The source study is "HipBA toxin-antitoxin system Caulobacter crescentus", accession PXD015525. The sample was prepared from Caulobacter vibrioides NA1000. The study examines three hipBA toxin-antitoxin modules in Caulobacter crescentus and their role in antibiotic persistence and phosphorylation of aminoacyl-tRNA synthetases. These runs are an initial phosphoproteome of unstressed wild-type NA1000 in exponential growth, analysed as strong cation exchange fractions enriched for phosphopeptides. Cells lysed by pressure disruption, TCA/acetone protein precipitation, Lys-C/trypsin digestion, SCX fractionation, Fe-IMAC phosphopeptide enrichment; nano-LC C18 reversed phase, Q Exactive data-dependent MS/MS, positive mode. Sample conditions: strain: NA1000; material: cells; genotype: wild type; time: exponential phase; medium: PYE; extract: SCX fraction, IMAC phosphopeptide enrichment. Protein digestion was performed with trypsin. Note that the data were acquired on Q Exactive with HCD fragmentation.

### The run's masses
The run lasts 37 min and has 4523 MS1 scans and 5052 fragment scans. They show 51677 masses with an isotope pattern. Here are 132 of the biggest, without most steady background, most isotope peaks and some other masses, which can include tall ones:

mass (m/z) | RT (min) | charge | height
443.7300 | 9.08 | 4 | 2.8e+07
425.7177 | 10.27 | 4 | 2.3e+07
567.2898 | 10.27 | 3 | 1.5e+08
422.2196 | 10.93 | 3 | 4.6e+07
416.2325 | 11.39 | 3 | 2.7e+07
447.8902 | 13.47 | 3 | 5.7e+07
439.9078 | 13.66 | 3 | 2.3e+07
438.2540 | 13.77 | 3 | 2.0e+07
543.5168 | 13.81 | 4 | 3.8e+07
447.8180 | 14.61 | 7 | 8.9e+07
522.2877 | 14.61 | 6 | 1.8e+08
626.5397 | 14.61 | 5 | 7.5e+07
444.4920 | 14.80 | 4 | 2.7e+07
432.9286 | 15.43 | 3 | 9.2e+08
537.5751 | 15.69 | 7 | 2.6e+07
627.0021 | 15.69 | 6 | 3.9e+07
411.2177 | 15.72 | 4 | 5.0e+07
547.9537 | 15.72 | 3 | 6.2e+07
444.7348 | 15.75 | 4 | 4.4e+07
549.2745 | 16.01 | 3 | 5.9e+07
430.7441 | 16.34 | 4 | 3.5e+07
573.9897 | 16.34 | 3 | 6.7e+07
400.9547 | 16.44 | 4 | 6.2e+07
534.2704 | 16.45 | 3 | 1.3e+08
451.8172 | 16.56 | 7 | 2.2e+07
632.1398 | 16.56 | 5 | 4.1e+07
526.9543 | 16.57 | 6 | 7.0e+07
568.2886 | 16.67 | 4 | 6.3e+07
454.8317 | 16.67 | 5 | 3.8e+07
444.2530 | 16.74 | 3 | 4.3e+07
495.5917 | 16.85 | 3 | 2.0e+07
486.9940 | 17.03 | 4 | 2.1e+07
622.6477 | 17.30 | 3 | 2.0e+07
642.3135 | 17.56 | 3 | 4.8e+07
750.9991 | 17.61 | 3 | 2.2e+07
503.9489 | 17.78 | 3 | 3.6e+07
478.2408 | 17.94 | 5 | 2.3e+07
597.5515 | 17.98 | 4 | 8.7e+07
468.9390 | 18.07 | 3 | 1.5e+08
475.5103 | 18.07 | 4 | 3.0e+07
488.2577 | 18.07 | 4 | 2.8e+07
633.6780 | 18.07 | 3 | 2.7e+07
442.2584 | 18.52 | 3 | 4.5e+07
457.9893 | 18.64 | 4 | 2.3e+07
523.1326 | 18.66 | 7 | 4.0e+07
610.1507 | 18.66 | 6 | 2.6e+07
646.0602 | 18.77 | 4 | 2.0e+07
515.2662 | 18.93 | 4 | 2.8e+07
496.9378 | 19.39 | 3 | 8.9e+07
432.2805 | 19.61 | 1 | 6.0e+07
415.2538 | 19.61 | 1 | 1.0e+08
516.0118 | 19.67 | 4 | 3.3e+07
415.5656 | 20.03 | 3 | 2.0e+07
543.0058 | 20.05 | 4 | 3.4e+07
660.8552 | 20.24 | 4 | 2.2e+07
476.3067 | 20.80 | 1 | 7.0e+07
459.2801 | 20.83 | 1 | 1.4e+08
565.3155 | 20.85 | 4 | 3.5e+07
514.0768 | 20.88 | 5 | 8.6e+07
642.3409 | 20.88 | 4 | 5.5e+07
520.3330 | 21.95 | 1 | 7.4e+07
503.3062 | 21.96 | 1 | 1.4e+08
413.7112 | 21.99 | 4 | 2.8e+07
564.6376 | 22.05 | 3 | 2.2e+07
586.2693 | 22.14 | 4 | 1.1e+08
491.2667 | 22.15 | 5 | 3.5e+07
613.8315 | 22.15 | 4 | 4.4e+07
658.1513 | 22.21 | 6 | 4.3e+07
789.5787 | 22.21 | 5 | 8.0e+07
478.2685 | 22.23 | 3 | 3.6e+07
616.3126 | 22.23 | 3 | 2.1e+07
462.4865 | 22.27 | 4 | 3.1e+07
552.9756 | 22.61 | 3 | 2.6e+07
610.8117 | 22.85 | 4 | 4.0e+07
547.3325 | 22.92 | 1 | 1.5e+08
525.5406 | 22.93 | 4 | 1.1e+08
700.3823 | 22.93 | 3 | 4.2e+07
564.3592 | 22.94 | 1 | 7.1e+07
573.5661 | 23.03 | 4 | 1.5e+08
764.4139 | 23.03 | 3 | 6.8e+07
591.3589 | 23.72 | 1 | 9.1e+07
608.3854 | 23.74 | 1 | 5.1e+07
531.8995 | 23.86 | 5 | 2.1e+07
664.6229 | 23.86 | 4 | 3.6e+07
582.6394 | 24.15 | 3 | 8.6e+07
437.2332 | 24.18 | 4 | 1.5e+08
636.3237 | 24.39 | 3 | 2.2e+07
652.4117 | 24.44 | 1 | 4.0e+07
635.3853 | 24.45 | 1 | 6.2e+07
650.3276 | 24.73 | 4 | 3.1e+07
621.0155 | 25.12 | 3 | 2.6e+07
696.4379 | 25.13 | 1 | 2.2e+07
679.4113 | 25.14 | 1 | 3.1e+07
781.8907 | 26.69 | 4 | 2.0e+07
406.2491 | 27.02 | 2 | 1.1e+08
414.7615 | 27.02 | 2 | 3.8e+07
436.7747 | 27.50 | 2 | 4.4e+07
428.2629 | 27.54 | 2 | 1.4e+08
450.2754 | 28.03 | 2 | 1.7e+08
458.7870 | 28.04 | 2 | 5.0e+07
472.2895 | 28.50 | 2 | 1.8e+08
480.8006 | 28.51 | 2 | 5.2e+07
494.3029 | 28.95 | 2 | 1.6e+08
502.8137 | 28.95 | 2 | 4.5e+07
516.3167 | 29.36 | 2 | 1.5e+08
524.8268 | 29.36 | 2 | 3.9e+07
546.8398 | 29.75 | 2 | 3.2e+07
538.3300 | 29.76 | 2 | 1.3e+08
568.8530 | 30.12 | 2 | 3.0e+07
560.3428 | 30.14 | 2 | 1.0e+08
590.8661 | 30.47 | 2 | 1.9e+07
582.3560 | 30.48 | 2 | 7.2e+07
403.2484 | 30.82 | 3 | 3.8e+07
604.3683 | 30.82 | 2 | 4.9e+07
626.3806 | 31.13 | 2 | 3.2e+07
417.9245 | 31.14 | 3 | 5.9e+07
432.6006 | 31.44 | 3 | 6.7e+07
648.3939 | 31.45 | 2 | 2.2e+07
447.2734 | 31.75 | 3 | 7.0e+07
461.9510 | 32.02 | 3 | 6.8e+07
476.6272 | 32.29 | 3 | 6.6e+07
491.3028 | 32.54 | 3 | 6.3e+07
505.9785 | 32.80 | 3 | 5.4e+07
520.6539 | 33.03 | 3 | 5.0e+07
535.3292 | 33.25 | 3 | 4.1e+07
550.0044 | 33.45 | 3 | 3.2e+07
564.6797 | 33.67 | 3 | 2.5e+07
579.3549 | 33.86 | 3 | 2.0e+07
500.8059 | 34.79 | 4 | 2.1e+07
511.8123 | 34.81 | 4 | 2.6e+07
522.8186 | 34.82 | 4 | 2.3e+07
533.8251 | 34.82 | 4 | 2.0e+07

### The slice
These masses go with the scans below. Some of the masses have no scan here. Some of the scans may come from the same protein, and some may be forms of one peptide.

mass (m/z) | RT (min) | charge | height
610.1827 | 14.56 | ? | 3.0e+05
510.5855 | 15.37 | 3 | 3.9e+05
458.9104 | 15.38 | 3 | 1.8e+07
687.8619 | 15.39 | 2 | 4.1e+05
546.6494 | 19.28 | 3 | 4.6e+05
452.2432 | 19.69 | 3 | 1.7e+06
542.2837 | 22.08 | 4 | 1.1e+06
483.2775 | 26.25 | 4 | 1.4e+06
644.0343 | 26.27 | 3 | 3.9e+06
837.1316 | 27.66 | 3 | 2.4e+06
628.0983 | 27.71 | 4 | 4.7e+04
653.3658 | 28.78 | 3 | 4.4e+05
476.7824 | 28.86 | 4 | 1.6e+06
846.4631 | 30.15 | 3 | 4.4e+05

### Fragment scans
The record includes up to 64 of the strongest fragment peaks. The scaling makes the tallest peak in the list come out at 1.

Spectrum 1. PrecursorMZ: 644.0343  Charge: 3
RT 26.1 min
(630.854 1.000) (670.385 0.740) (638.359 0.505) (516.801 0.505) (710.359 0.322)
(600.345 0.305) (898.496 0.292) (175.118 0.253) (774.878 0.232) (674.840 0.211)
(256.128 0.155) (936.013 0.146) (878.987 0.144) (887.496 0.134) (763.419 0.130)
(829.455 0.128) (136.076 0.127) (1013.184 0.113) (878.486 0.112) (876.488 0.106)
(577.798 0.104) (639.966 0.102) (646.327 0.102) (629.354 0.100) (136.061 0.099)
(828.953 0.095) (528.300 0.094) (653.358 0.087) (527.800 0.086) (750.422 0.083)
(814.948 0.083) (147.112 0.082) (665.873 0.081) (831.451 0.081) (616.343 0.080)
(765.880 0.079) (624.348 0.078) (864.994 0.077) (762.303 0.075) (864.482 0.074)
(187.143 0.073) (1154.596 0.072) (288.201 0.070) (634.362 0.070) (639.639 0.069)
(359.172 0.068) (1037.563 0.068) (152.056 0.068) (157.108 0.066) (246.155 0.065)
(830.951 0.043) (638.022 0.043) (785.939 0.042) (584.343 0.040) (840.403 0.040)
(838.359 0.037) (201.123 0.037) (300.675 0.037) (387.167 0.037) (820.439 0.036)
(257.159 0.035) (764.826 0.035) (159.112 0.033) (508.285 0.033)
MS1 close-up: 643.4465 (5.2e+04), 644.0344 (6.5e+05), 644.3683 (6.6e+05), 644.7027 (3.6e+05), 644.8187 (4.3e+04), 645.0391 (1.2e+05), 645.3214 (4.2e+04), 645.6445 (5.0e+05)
Assigned peaks:
m/z 175.12: y1+ +R
m/z 600.35: y6+
m/z 300.68: y6++
m/z 876.49: y8+ +IY
m/z 516.80: y9++ +R
m/z 630.85: y11++ +LD
m/z 830.95: y15++
m/z 887.50: y16++ +I
m/z 670.39: b6+
m/z 898.50: b8+ +LD
m/z 527.80: b9++ +R
m/z 584.34: b10++ +I
m/z 665.87: b11++ +Y
m/z 828.95: b15++
m/z 878.49: b16++ +V
m/z 157.11: y1-H2O+
m/z 257.16: y2-NH3+
m/z 508.29: y9-NH3++
m/z 878.99: y16-NH3++
m/z 653.36: b6-NH3+
m/z 1037.56: b9-NH3+
m/z 820.44: b15-NH3++
m/z 638.02: p-H2O+++
m/z 638.36: p-NH3+++
m/z 136.08: immonium Y
m/z 528.30: b9++ isotope
m/z 829.46: b15++ isotope
m/z 831.45: y15++ isotope
Rank 1: RITLADLDRIYPAASVR
Certainty: 0.99

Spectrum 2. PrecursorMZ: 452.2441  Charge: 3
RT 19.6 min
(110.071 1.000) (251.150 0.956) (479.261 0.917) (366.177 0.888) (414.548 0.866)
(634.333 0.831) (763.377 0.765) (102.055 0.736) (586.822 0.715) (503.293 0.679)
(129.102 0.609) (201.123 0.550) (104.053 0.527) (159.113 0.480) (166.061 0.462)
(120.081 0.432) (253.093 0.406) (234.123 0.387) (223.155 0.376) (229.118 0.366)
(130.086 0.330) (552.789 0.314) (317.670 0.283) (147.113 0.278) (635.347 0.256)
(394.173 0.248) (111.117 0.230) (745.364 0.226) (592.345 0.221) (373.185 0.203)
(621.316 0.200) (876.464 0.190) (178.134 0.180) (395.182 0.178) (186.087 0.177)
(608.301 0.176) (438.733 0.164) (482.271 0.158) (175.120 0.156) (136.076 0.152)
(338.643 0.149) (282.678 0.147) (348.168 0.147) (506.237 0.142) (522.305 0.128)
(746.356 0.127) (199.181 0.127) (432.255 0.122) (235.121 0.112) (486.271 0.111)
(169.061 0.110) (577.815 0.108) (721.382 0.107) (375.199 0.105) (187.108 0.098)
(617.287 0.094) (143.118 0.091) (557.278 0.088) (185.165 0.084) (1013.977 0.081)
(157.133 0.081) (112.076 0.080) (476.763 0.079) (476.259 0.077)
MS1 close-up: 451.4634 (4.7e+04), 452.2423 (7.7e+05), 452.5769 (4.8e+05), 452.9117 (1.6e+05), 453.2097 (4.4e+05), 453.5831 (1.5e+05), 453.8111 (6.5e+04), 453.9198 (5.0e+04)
Assigned peaks:
m/z 147.11: y1+ +K
m/z 432.26: y3+ +RE
m/z 503.29: y4+ +A
m/z 634.33: y5+ +M
m/z 317.67: y5++
m/z 763.38: y6+ +E
m/z 876.46: y7+ +I
m/z 438.73: y7++
m/z 552.79: y9++ +DL
m/z 621.32: y10++ +H
m/z 414.55: y10+++
m/z 251.15: b2+ +LH
m/z 366.18: b3+ +D
m/z 479.26: b4+ +L
m/z 592.35: b5+ +I
m/z 721.38: b6+ +E
m/z 129.10: y1-H2O+
m/z 130.09: y1-NH3+
m/z 486.27: y4-NH3+
m/z 745.36: y6-H2O+
m/z 746.36: y6-NH3+
m/z 373.19: y6-H2O++
m/z 348.17: b3-H2O+
m/z 223.16: a2+
m/z 201.12: int. DL-CO
m/z 229.12: int. DL
m/z 253.09: int. HD
m/z 102.06: immonium E
m/z 104.05: immonium M
m/z 110.07: immonium H
Rank 1: LHDLIEMAREK
Certainty: 0.99

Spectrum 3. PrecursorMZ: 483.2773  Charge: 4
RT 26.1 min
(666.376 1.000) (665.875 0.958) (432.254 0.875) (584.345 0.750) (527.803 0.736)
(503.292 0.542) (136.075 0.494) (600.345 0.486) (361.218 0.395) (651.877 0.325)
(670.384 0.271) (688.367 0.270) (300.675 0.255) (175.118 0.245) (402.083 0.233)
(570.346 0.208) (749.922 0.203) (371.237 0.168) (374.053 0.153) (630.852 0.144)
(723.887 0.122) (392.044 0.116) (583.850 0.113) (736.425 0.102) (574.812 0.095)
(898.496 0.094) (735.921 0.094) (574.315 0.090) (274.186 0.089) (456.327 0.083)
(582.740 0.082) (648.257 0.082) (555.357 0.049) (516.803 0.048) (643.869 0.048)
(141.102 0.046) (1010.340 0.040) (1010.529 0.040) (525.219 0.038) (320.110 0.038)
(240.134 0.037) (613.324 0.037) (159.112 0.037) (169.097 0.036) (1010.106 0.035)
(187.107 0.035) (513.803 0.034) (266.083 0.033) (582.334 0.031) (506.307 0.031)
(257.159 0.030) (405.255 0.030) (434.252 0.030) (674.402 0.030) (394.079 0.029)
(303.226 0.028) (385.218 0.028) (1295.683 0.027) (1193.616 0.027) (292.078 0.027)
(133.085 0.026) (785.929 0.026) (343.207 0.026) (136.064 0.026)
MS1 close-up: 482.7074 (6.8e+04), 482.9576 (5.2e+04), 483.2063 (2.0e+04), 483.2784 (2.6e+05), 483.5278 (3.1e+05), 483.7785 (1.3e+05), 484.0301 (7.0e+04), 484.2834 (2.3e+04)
The same neutral mass as scan 1, at another charge and at about the same time. Shared peaks include that scan's b9++, b10++, b11++, y1+, y6+, y6++, y9++ and y11++.
Assigned peaks:
m/z 175.12: y1+ +R
m/z 274.19: y2+ +V
m/z 361.22: y3+ +S
m/z 432.25: y4+ +A
m/z 503.29: y5+ +A
m/z 600.35: y6+ +P
m/z 300.68: y6++
m/z 516.80: y9++ +RIY
m/z 574.32: y10++ +D
m/z 630.85: y11++ +L
m/z 688.37: y12++ +D
m/z 723.89: y13++ +A
m/z 371.24: b3+ +RIT
m/z 555.36: b5+ +LA
m/z 670.38: b6+ +D
m/z 898.50: b8+ +LD
m/z 527.80: b9++ +R
m/z 584.35: b10++ +I
m/z 665.88: b11++ +Y
m/z 749.92: b13++ +PA
m/z 257.16: y2-NH3+
m/z 343.21: y3-H2O+
m/z 582.33: y6-H2O+
m/z 141.10: int. PA-CO
m/z 159.11: int. SV-CO
m/z 169.10: int. PA
m/z 187.11: int. SV
m/z 240.13: int. PAA
m/z 385.22: int. LDR
m/z 136.08: immonium Y
m/z 574.81: y10++ isotope
m/z 666.38: b11++ isotope
Rank 1: RITLADLDRIYPAASVR
Certainty: 0.99

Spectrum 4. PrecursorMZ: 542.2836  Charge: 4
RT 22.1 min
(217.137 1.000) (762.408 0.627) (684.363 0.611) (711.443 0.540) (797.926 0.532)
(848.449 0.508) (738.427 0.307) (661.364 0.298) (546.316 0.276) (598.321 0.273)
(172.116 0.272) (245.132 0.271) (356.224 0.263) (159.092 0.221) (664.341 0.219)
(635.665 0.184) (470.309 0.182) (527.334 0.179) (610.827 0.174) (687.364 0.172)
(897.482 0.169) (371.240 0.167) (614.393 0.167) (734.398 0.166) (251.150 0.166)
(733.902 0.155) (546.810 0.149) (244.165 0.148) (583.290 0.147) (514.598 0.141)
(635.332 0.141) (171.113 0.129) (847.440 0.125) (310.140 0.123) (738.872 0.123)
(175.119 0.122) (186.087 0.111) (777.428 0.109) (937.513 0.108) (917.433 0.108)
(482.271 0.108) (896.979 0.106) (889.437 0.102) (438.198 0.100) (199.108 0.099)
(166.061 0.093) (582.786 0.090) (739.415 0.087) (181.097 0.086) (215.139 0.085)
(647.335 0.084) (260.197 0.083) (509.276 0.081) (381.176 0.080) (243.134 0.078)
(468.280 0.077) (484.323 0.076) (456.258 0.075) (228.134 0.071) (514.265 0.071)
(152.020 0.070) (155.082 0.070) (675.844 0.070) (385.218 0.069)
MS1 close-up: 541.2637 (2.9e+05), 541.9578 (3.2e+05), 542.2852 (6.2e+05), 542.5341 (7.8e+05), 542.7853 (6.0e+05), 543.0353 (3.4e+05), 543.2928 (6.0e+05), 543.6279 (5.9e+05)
Assigned peaks:
m/z 175.12: y1+ +R
m/z 371.24: y3+ +PV
m/z 484.32: y4+ +L
m/z 610.83: y10++
m/z 684.36: y11++ +F
m/z 733.90: y12++ +V
m/z 762.41: y13++ +G
m/z 797.93: y14++ +A
m/z 848.45: y15++ +T
m/z 896.98: y16++ +P
m/z 598.32: y16+++
m/z 245.13: b2+ +MI
m/z 675.84: y11-NH3++
m/z 889.44: b16-H2O++
m/z 217.14: a2+
m/z 171.11: int. PT-CO
m/z 181.10: int. PT-H2O
m/z 199.11: int. PT
m/z 215.14: int. IE-CO
m/z 228.13: int. AGV
m/z 243.13: int. IE
m/z 734.40: y12++ isotope
m/z 897.48: y16++ isotope
Rank 1: MIEPTAGVFEGREHQLPVR
Certainty: 0.99
Another precursor seems to contribute: LHAGVADLWDSGRVK/3 at m/z 541.96, with b2+ 251.15, y6+ 661.36, b7+ 664.34, b8+ 777.43, y7+ 847.44

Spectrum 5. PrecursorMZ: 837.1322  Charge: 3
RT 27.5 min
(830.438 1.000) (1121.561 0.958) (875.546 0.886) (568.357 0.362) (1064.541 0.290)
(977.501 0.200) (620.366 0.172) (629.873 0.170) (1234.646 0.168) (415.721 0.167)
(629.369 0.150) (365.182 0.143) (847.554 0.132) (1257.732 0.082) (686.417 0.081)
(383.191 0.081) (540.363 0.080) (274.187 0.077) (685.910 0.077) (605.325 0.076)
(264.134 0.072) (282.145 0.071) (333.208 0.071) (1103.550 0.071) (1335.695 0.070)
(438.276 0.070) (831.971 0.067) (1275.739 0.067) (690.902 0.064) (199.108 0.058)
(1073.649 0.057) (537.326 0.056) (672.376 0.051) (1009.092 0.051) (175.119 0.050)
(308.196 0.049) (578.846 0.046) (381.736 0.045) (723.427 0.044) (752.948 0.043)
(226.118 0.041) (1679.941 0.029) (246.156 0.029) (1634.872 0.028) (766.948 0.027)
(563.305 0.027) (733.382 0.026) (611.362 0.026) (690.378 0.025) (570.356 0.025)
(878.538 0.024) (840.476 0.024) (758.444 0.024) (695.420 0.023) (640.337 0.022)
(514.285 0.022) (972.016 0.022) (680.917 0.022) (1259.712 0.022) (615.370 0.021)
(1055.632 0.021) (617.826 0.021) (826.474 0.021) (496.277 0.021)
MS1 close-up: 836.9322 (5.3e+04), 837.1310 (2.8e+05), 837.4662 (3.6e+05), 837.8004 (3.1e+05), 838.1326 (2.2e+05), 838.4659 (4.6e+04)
Assigned peaks:
m/z 175.12: y1+ +R
m/z 274.19: y2+ +V
m/z 605.33: y5+ +TTE
m/z 733.38: y6+ +Q
m/z 830.44: y7+ +P
m/z 415.72: y7++
m/z 977.50: y8+ +F
m/z 1064.54: y9+ +S
m/z 1121.56: y10+ +G
m/z 1234.65: y11+ +I
m/z 617.83: y11++
m/z 1335.70: y12+ +T
m/z 568.36: b5+
m/z 333.21: b6++ +P
m/z 381.74: b7++ +P
m/z 875.55: b8+ +L
m/z 438.28: b8++
m/z 1073.65: b10+ +PT
m/z 537.33: b10++
m/z 1275.74: b12+ +TT
m/z 723.43: b14++ +IG
m/z 766.95: b15++ +S
m/z 1679.94: b16+ +F
m/z 840.48: b16++
m/z 1103.55: y10-H2O+
m/z 1055.63: b10-H2O+
m/z 578.85: b11-H2O++
m/z 1257.73: b12-H2O+
m/z 629.37: b12-H2O++
m/z 685.91: b13-H2O++
m/z 831.97: b16-NH3++
m/z 540.36: a5+
m/z 847.55: a8+
m/z 199.11: int. PT
m/z 226.12: int. PQ
m/z 308.20: int. LPP
m/z 514.29: int. PTTTI
m/z 629.87: b12-H2O++ isotope
m/z 686.42: b13-H2O++ isotope
Rank 1: ARLNLPPLPTTTIGSFPQTTEVR
Certainty: 0.99

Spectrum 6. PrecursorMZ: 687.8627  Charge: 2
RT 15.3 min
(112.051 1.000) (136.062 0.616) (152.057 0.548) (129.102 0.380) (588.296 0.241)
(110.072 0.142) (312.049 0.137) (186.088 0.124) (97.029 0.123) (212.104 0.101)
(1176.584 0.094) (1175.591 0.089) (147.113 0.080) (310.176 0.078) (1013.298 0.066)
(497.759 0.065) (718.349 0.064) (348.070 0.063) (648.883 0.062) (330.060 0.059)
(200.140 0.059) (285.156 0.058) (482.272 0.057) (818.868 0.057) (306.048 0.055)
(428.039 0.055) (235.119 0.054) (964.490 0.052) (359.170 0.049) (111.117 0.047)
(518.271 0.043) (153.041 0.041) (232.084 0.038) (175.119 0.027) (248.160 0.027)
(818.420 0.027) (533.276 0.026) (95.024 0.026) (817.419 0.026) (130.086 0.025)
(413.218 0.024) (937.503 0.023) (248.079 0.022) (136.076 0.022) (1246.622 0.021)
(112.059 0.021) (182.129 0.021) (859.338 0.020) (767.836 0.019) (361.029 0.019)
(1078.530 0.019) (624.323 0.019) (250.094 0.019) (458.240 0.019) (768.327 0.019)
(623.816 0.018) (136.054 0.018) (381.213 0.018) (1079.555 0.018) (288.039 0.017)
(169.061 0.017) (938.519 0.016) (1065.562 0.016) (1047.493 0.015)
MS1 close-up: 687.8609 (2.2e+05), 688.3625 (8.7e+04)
Assigned peaks:
m/z 147.11: y1+ +K
m/z 310.18: y2+ +Y
m/z 381.21: y3+ +A
m/z 518.27: y4+ +H
m/z 718.35: y6+ +AE
m/z 817.42: y7+ +V
m/z 964.49: y8+ +F
m/z 1078.53: y9+ +N
m/z 1175.59: y10+ +P
m/z 588.30: y10++
m/z 1246.62: y11+ +A
m/z 623.82: y11++
m/z 200.14: b2+ +KA
m/z 497.76: b9++
m/z 533.28: b10++ +A
m/z 129.10: y1-H2O+
m/z 130.09: y1-NH3+
m/z 182.13: b2-H2O+
m/z 359.17: int. PNF
m/z 458.24: int. PNFV
m/z 110.07: immonium H
m/z 136.08: immonium Y
m/z 624.32: y11++ isotope
m/z 818.42: y7+ isotope
m/z 1176.58: y10+ isotope
Rank 1: KAPNFVAEHAYK
Certainty: 0.99

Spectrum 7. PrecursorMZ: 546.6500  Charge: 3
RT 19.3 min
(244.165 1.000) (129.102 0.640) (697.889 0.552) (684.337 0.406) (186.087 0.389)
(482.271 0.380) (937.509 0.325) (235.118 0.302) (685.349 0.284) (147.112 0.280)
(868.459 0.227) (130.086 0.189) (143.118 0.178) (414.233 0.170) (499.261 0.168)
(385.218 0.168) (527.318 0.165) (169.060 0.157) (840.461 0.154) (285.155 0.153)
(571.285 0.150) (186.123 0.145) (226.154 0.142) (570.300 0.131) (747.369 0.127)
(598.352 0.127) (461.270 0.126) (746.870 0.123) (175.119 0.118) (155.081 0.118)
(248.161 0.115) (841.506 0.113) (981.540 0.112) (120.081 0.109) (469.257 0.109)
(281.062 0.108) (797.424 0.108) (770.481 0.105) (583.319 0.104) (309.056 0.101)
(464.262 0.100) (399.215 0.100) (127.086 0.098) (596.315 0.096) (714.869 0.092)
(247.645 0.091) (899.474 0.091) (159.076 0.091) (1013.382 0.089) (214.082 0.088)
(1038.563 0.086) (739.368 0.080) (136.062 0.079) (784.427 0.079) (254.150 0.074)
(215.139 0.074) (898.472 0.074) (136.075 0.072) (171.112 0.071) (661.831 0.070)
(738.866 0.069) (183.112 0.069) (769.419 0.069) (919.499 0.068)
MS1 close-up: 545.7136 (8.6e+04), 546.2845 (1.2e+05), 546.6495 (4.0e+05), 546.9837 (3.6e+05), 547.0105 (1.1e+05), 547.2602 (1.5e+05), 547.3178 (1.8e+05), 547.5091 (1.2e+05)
Assigned peaks:
m/z 147.11: y1+ +K
m/z 244.17: y2+ +P
m/z 770.48: y7+
m/z 841.51: y8+ +A
m/z 499.26: b5+
m/z 570.30: b6+ +A
m/z 684.34: b7+ +N
m/z 797.42: b8+ +L
m/z 399.22: b8++
m/z 868.46: b9+ +A
m/z 981.54: b10+ +L
m/z 1038.56: b11+ +G
m/z 697.89: b14++ +KLD
m/z 129.10: y1-H2O+
m/z 130.09: y1-NH3+
m/z 226.15: y2-H2O+
m/z 482.27: b10-H2O++
m/z 840.46: a9+
m/z 414.23: int. GKLD
Rank 1: RAAAEANLALGKLDPK
Certainty: 0.99

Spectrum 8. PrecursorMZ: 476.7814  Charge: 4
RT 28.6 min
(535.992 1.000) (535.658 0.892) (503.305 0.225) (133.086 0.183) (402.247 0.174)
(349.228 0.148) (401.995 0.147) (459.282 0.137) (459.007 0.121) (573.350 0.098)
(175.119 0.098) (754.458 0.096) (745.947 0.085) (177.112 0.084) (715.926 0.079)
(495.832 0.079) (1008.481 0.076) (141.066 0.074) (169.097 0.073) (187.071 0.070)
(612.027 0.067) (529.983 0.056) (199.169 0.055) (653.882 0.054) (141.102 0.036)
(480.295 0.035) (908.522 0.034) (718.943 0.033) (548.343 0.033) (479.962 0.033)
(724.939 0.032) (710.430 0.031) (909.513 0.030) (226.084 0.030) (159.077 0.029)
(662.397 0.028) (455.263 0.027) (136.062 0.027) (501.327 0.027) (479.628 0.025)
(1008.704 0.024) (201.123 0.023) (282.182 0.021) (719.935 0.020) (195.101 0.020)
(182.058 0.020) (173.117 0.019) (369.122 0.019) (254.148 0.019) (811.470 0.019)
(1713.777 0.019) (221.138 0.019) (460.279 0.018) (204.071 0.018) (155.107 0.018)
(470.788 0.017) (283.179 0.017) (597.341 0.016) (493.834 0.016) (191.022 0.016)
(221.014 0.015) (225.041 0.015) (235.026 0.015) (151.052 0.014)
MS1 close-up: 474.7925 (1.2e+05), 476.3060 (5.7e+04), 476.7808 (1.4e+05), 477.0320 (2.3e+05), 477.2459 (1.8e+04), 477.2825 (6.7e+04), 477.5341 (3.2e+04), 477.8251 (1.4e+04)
Assigned peaks:
m/z 175.12: y1+ +R
m/z 501.33: y4+ +VAR
m/z 349.23: y6++ +PV
m/z 548.34: y9++ +RLE
m/z 662.40: y11++ +LD
m/z 718.94: y12++ +L
m/z 479.63: y12+++
m/z 754.46: y13++ +A
m/z 503.31: y13+++
m/z 535.66: y14+++ +P
m/z 402.00: y14++++
m/z 573.35: y15+++ +L
m/z 187.07: b2+ +AD
m/z 597.34: y10-NH3++
m/z 653.88: y11-NH3++
m/z 710.43: y12-NH3++
m/z 745.95: y13-NH3++
m/z 908.52: y16-NH3++
m/z 159.08: a2+
m/z 282.18: int. LPA
m/z 402.25: y14++++ isotope
m/z 479.96: y12+++ isotope
m/z 480.30: y12+++ 2nd isotope
m/z 535.99: y14+++ isotope
Rank 1: ADLPALLDRLEPVVARR
Certainty: 0.99

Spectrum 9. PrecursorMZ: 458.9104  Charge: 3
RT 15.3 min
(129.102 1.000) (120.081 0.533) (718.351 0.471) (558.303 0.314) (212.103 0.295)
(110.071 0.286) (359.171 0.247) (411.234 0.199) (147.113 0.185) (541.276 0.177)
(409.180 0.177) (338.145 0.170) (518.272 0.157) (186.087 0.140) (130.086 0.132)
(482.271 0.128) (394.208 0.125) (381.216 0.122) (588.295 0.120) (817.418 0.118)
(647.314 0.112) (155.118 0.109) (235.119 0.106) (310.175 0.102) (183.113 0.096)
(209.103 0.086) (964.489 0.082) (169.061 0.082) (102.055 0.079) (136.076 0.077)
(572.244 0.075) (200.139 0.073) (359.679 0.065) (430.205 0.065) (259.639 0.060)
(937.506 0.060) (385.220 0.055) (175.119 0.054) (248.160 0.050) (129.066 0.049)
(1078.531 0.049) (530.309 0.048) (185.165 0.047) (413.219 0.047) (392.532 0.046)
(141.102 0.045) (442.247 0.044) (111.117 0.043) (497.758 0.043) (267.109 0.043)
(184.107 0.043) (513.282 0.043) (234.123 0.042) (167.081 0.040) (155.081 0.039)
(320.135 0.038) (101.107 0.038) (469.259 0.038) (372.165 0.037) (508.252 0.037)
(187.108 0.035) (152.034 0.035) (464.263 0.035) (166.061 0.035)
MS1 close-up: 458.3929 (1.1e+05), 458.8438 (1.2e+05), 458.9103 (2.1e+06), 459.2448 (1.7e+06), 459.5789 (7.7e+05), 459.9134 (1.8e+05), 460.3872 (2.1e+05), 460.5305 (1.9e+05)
The same neutral mass as scan 6, at another charge and at about the same time. The peaks in common include that scan's y2+, y3+, y4+, y6+, y7+, y8+, y9+ and y10++.
Assigned peaks:
m/z 147.11: y1+ +K
m/z 310.18: y2+ +Y
m/z 381.22: y3+ +A
m/z 518.27: y4+ +H
m/z 259.64: y4++
m/z 647.31: y5+ +E
m/z 718.35: y6+ +A
m/z 359.68: y6++
m/z 817.42: y7+ +V
m/z 964.49: y8+ +F
m/z 1078.53: y9+ +N
m/z 588.30: y10++ +P
m/z 392.53: y10+++
m/z 200.14: b2+ +KA
m/z 411.23: b4+ +PN
m/z 558.30: b5+ +F
m/z 497.76: b9++
m/z 129.10: y1-H2O+
m/z 130.09: y1-NH3+
m/z 183.11: b2-NH3+
m/z 394.21: b4-NH3+
m/z 541.28: b5-NH3+
m/z 101.11: a1+
m/z 530.31: a5+
m/z 184.11: int. PN-CO
m/z 209.10: int. HA
m/z 212.10: int. PN
m/z 267.11: int. EH
m/z 320.14: int. AEH-H2O
m/z 338.15: int. AEH
m/z 359.17: int. PNF
m/z 372.17: int. HAY
m/z 409.18: int. AEHA
m/z 430.21: int. APNF
m/z 102.06: immonium E
m/z 110.07: immonium H
m/z 120.08: immonium F
m/z 136.08: immonium Y
Rank 1: KAPNFVAEHAYK
Certainty: 0.99

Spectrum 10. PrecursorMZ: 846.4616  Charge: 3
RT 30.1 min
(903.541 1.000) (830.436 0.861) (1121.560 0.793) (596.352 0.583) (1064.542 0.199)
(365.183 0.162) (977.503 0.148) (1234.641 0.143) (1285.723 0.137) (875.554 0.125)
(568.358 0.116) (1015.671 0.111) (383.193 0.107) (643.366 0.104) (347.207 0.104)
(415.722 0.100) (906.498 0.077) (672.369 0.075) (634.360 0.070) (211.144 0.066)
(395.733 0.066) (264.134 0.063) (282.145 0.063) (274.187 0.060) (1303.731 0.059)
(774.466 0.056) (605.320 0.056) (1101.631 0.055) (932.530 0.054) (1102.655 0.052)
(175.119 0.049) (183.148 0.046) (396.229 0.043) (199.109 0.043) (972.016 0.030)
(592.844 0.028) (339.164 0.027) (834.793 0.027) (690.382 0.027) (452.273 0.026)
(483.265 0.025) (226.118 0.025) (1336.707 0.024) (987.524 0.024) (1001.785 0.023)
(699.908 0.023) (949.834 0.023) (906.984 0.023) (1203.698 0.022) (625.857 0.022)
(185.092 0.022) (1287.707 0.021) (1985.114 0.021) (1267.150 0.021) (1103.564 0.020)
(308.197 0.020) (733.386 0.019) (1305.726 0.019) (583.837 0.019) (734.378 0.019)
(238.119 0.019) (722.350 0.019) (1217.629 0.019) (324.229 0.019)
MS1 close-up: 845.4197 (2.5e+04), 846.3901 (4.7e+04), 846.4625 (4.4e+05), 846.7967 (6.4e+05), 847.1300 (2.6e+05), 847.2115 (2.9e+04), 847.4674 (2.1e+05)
Against scan 5, the neutral mass is about 27.99 Da heavier. Shared peaks include scan 5's y5+, y6+, y7+, y7++, y8+, y9+, y10+ and y11+. Shifted by that mass, divided by the ion's charge: that scan's b5+ to 596.35, b6++ to 347.21, b7++ to 395.73, b8+ to 903.54, b8++ to 452.27.
Assigned peaks:
m/z 175.12: y1+ +R
m/z 274.19: y2+ +V
m/z 605.32: y5+ +TTE
m/z 733.39: y6+ +Q
m/z 830.44: y7+ +P
m/z 415.72: y7++
m/z 977.50: y8+ +F
m/z 1064.54: y9+ +S
m/z 1121.56: y10+ +G
m/z 1234.64: y11+ +I
m/z 483.27: b4+
m/z 596.35: b5+ +L
m/z 347.21: b6++ +P
m/z 395.73: b7++ +P
m/z 903.54: b8+ +L
m/z 452.27: b8++
m/z 1101.63: b10+ +PT
m/z 1303.73: b12+ +TT
m/z 1217.63: y11-NH3+
m/z 592.84: b11-H2O++
m/z 1285.72: b12-H2O+
m/z 643.37: b12-H2O++
m/z 699.91: b13-H2O++
m/z 568.36: a5+
m/z 183.15: int. LP-CO
m/z 199.11: int. PT
m/z 211.14: int. LP
m/z 226.12: int. PQ
m/z 308.20: int. LPP
Rank 1: (+27.99)-ARLNLPPLPTTTIGSFPQTTEVR
Certainty: 0.70

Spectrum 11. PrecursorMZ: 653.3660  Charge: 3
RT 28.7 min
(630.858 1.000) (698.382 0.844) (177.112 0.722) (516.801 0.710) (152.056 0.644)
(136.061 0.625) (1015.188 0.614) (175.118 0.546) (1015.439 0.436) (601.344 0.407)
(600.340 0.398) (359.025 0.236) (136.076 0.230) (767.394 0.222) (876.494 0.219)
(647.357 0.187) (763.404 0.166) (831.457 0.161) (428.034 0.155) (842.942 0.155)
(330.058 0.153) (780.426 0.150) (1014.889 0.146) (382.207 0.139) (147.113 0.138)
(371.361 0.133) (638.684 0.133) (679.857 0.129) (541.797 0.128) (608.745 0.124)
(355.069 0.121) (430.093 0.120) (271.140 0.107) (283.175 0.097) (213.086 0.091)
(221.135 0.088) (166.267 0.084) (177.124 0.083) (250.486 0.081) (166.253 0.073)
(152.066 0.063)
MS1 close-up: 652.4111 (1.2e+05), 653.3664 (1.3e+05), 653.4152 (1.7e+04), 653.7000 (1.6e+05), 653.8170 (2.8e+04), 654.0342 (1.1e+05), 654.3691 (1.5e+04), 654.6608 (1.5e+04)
Compared with scan 1, the neutral mass is about 28.00 Da heavier. The peaks in common include scan 1's y1+, y6+, y8+, y9++ and y11++. Moved by the same mass, divided by the ion's charge: that scan's b6+ to 698.38, b9++ to 541.80, b15++ to 842.94.
Assigned peaks:
m/z 175.12: y1+ +R
m/z 600.34: y6+
m/z 763.40: y7+ +Y
m/z 382.21: y7++
m/z 876.49: y8+ +I
m/z 516.80: y9++ +R
m/z 630.86: y11++ +LD
m/z 780.43: y14++ +LAD
m/z 698.38: b6+
m/z 541.80: b9++ +LDR
m/z 842.94: b15++
m/z 679.86: y12-NH3++
m/z 283.18: b5-H2O++
m/z 647.36: p-H2O+++
m/z 136.08: immonium Y
Rank 1: (+27.99)-RITLADLDRIYPAASVR
Certainty: 0.70
Competing matches: RIT(+27.99)LADLDRIYPAASVR, 0.05
The peaks do not settle the modification site.

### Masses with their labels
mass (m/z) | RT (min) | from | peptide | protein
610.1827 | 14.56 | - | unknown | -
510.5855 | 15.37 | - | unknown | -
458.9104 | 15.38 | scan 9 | KAPNFVAEHAYK | argS
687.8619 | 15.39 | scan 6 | KAPNFVAEHAYK | argS
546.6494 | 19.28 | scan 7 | RAAAEANLALGKLDPK | fumC
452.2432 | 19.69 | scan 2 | LHDLIEMAREK | argS
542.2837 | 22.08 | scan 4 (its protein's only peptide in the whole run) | MIEPTAGVFEGREHQLPVR | Short-chain acyl-CoA hydrolase (A0A0H3CC32) (rests on one peptide)
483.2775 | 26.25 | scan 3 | RITLADLDRIYPAASVR | argS
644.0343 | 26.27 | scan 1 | RITLADLDRIYPAASVR | argS
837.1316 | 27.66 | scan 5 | ARLNLPPLPTTTIGSFPQTTEVR | metE
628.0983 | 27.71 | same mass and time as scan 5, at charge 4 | ARLNLPPLPTTTIGSFPQTTEVR | metE
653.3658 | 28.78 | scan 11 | (+27.99)-RITLADLDRIYPAASVR (uncertain) | argS, if the peptide is right
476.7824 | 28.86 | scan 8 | ADLPALLDRLEPVVARR | metE
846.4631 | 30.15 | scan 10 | (+27.99)-ARLNLPPLPTTTIGSFPQTTEVR (uncertain) | metE, if the peptide is right

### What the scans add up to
- Scans 1, 2, 3, 6 and 9: 3 peptides of Arginine--tRNA ligase (argS, B8H4W0). These scans cover residues 210-226, 413-423 and 537-548 of its 600 residues. Scan 11 may belong here too.
- Scans 5 and 8: 2 peptides of 5-methyltetrahydropteroyltriglutamate--homocysteine methyltransferase (metE, Q9AAW1). These scans cover residues 317-333 and 443-465 of its 777 residues. Scan 10 may belong here too.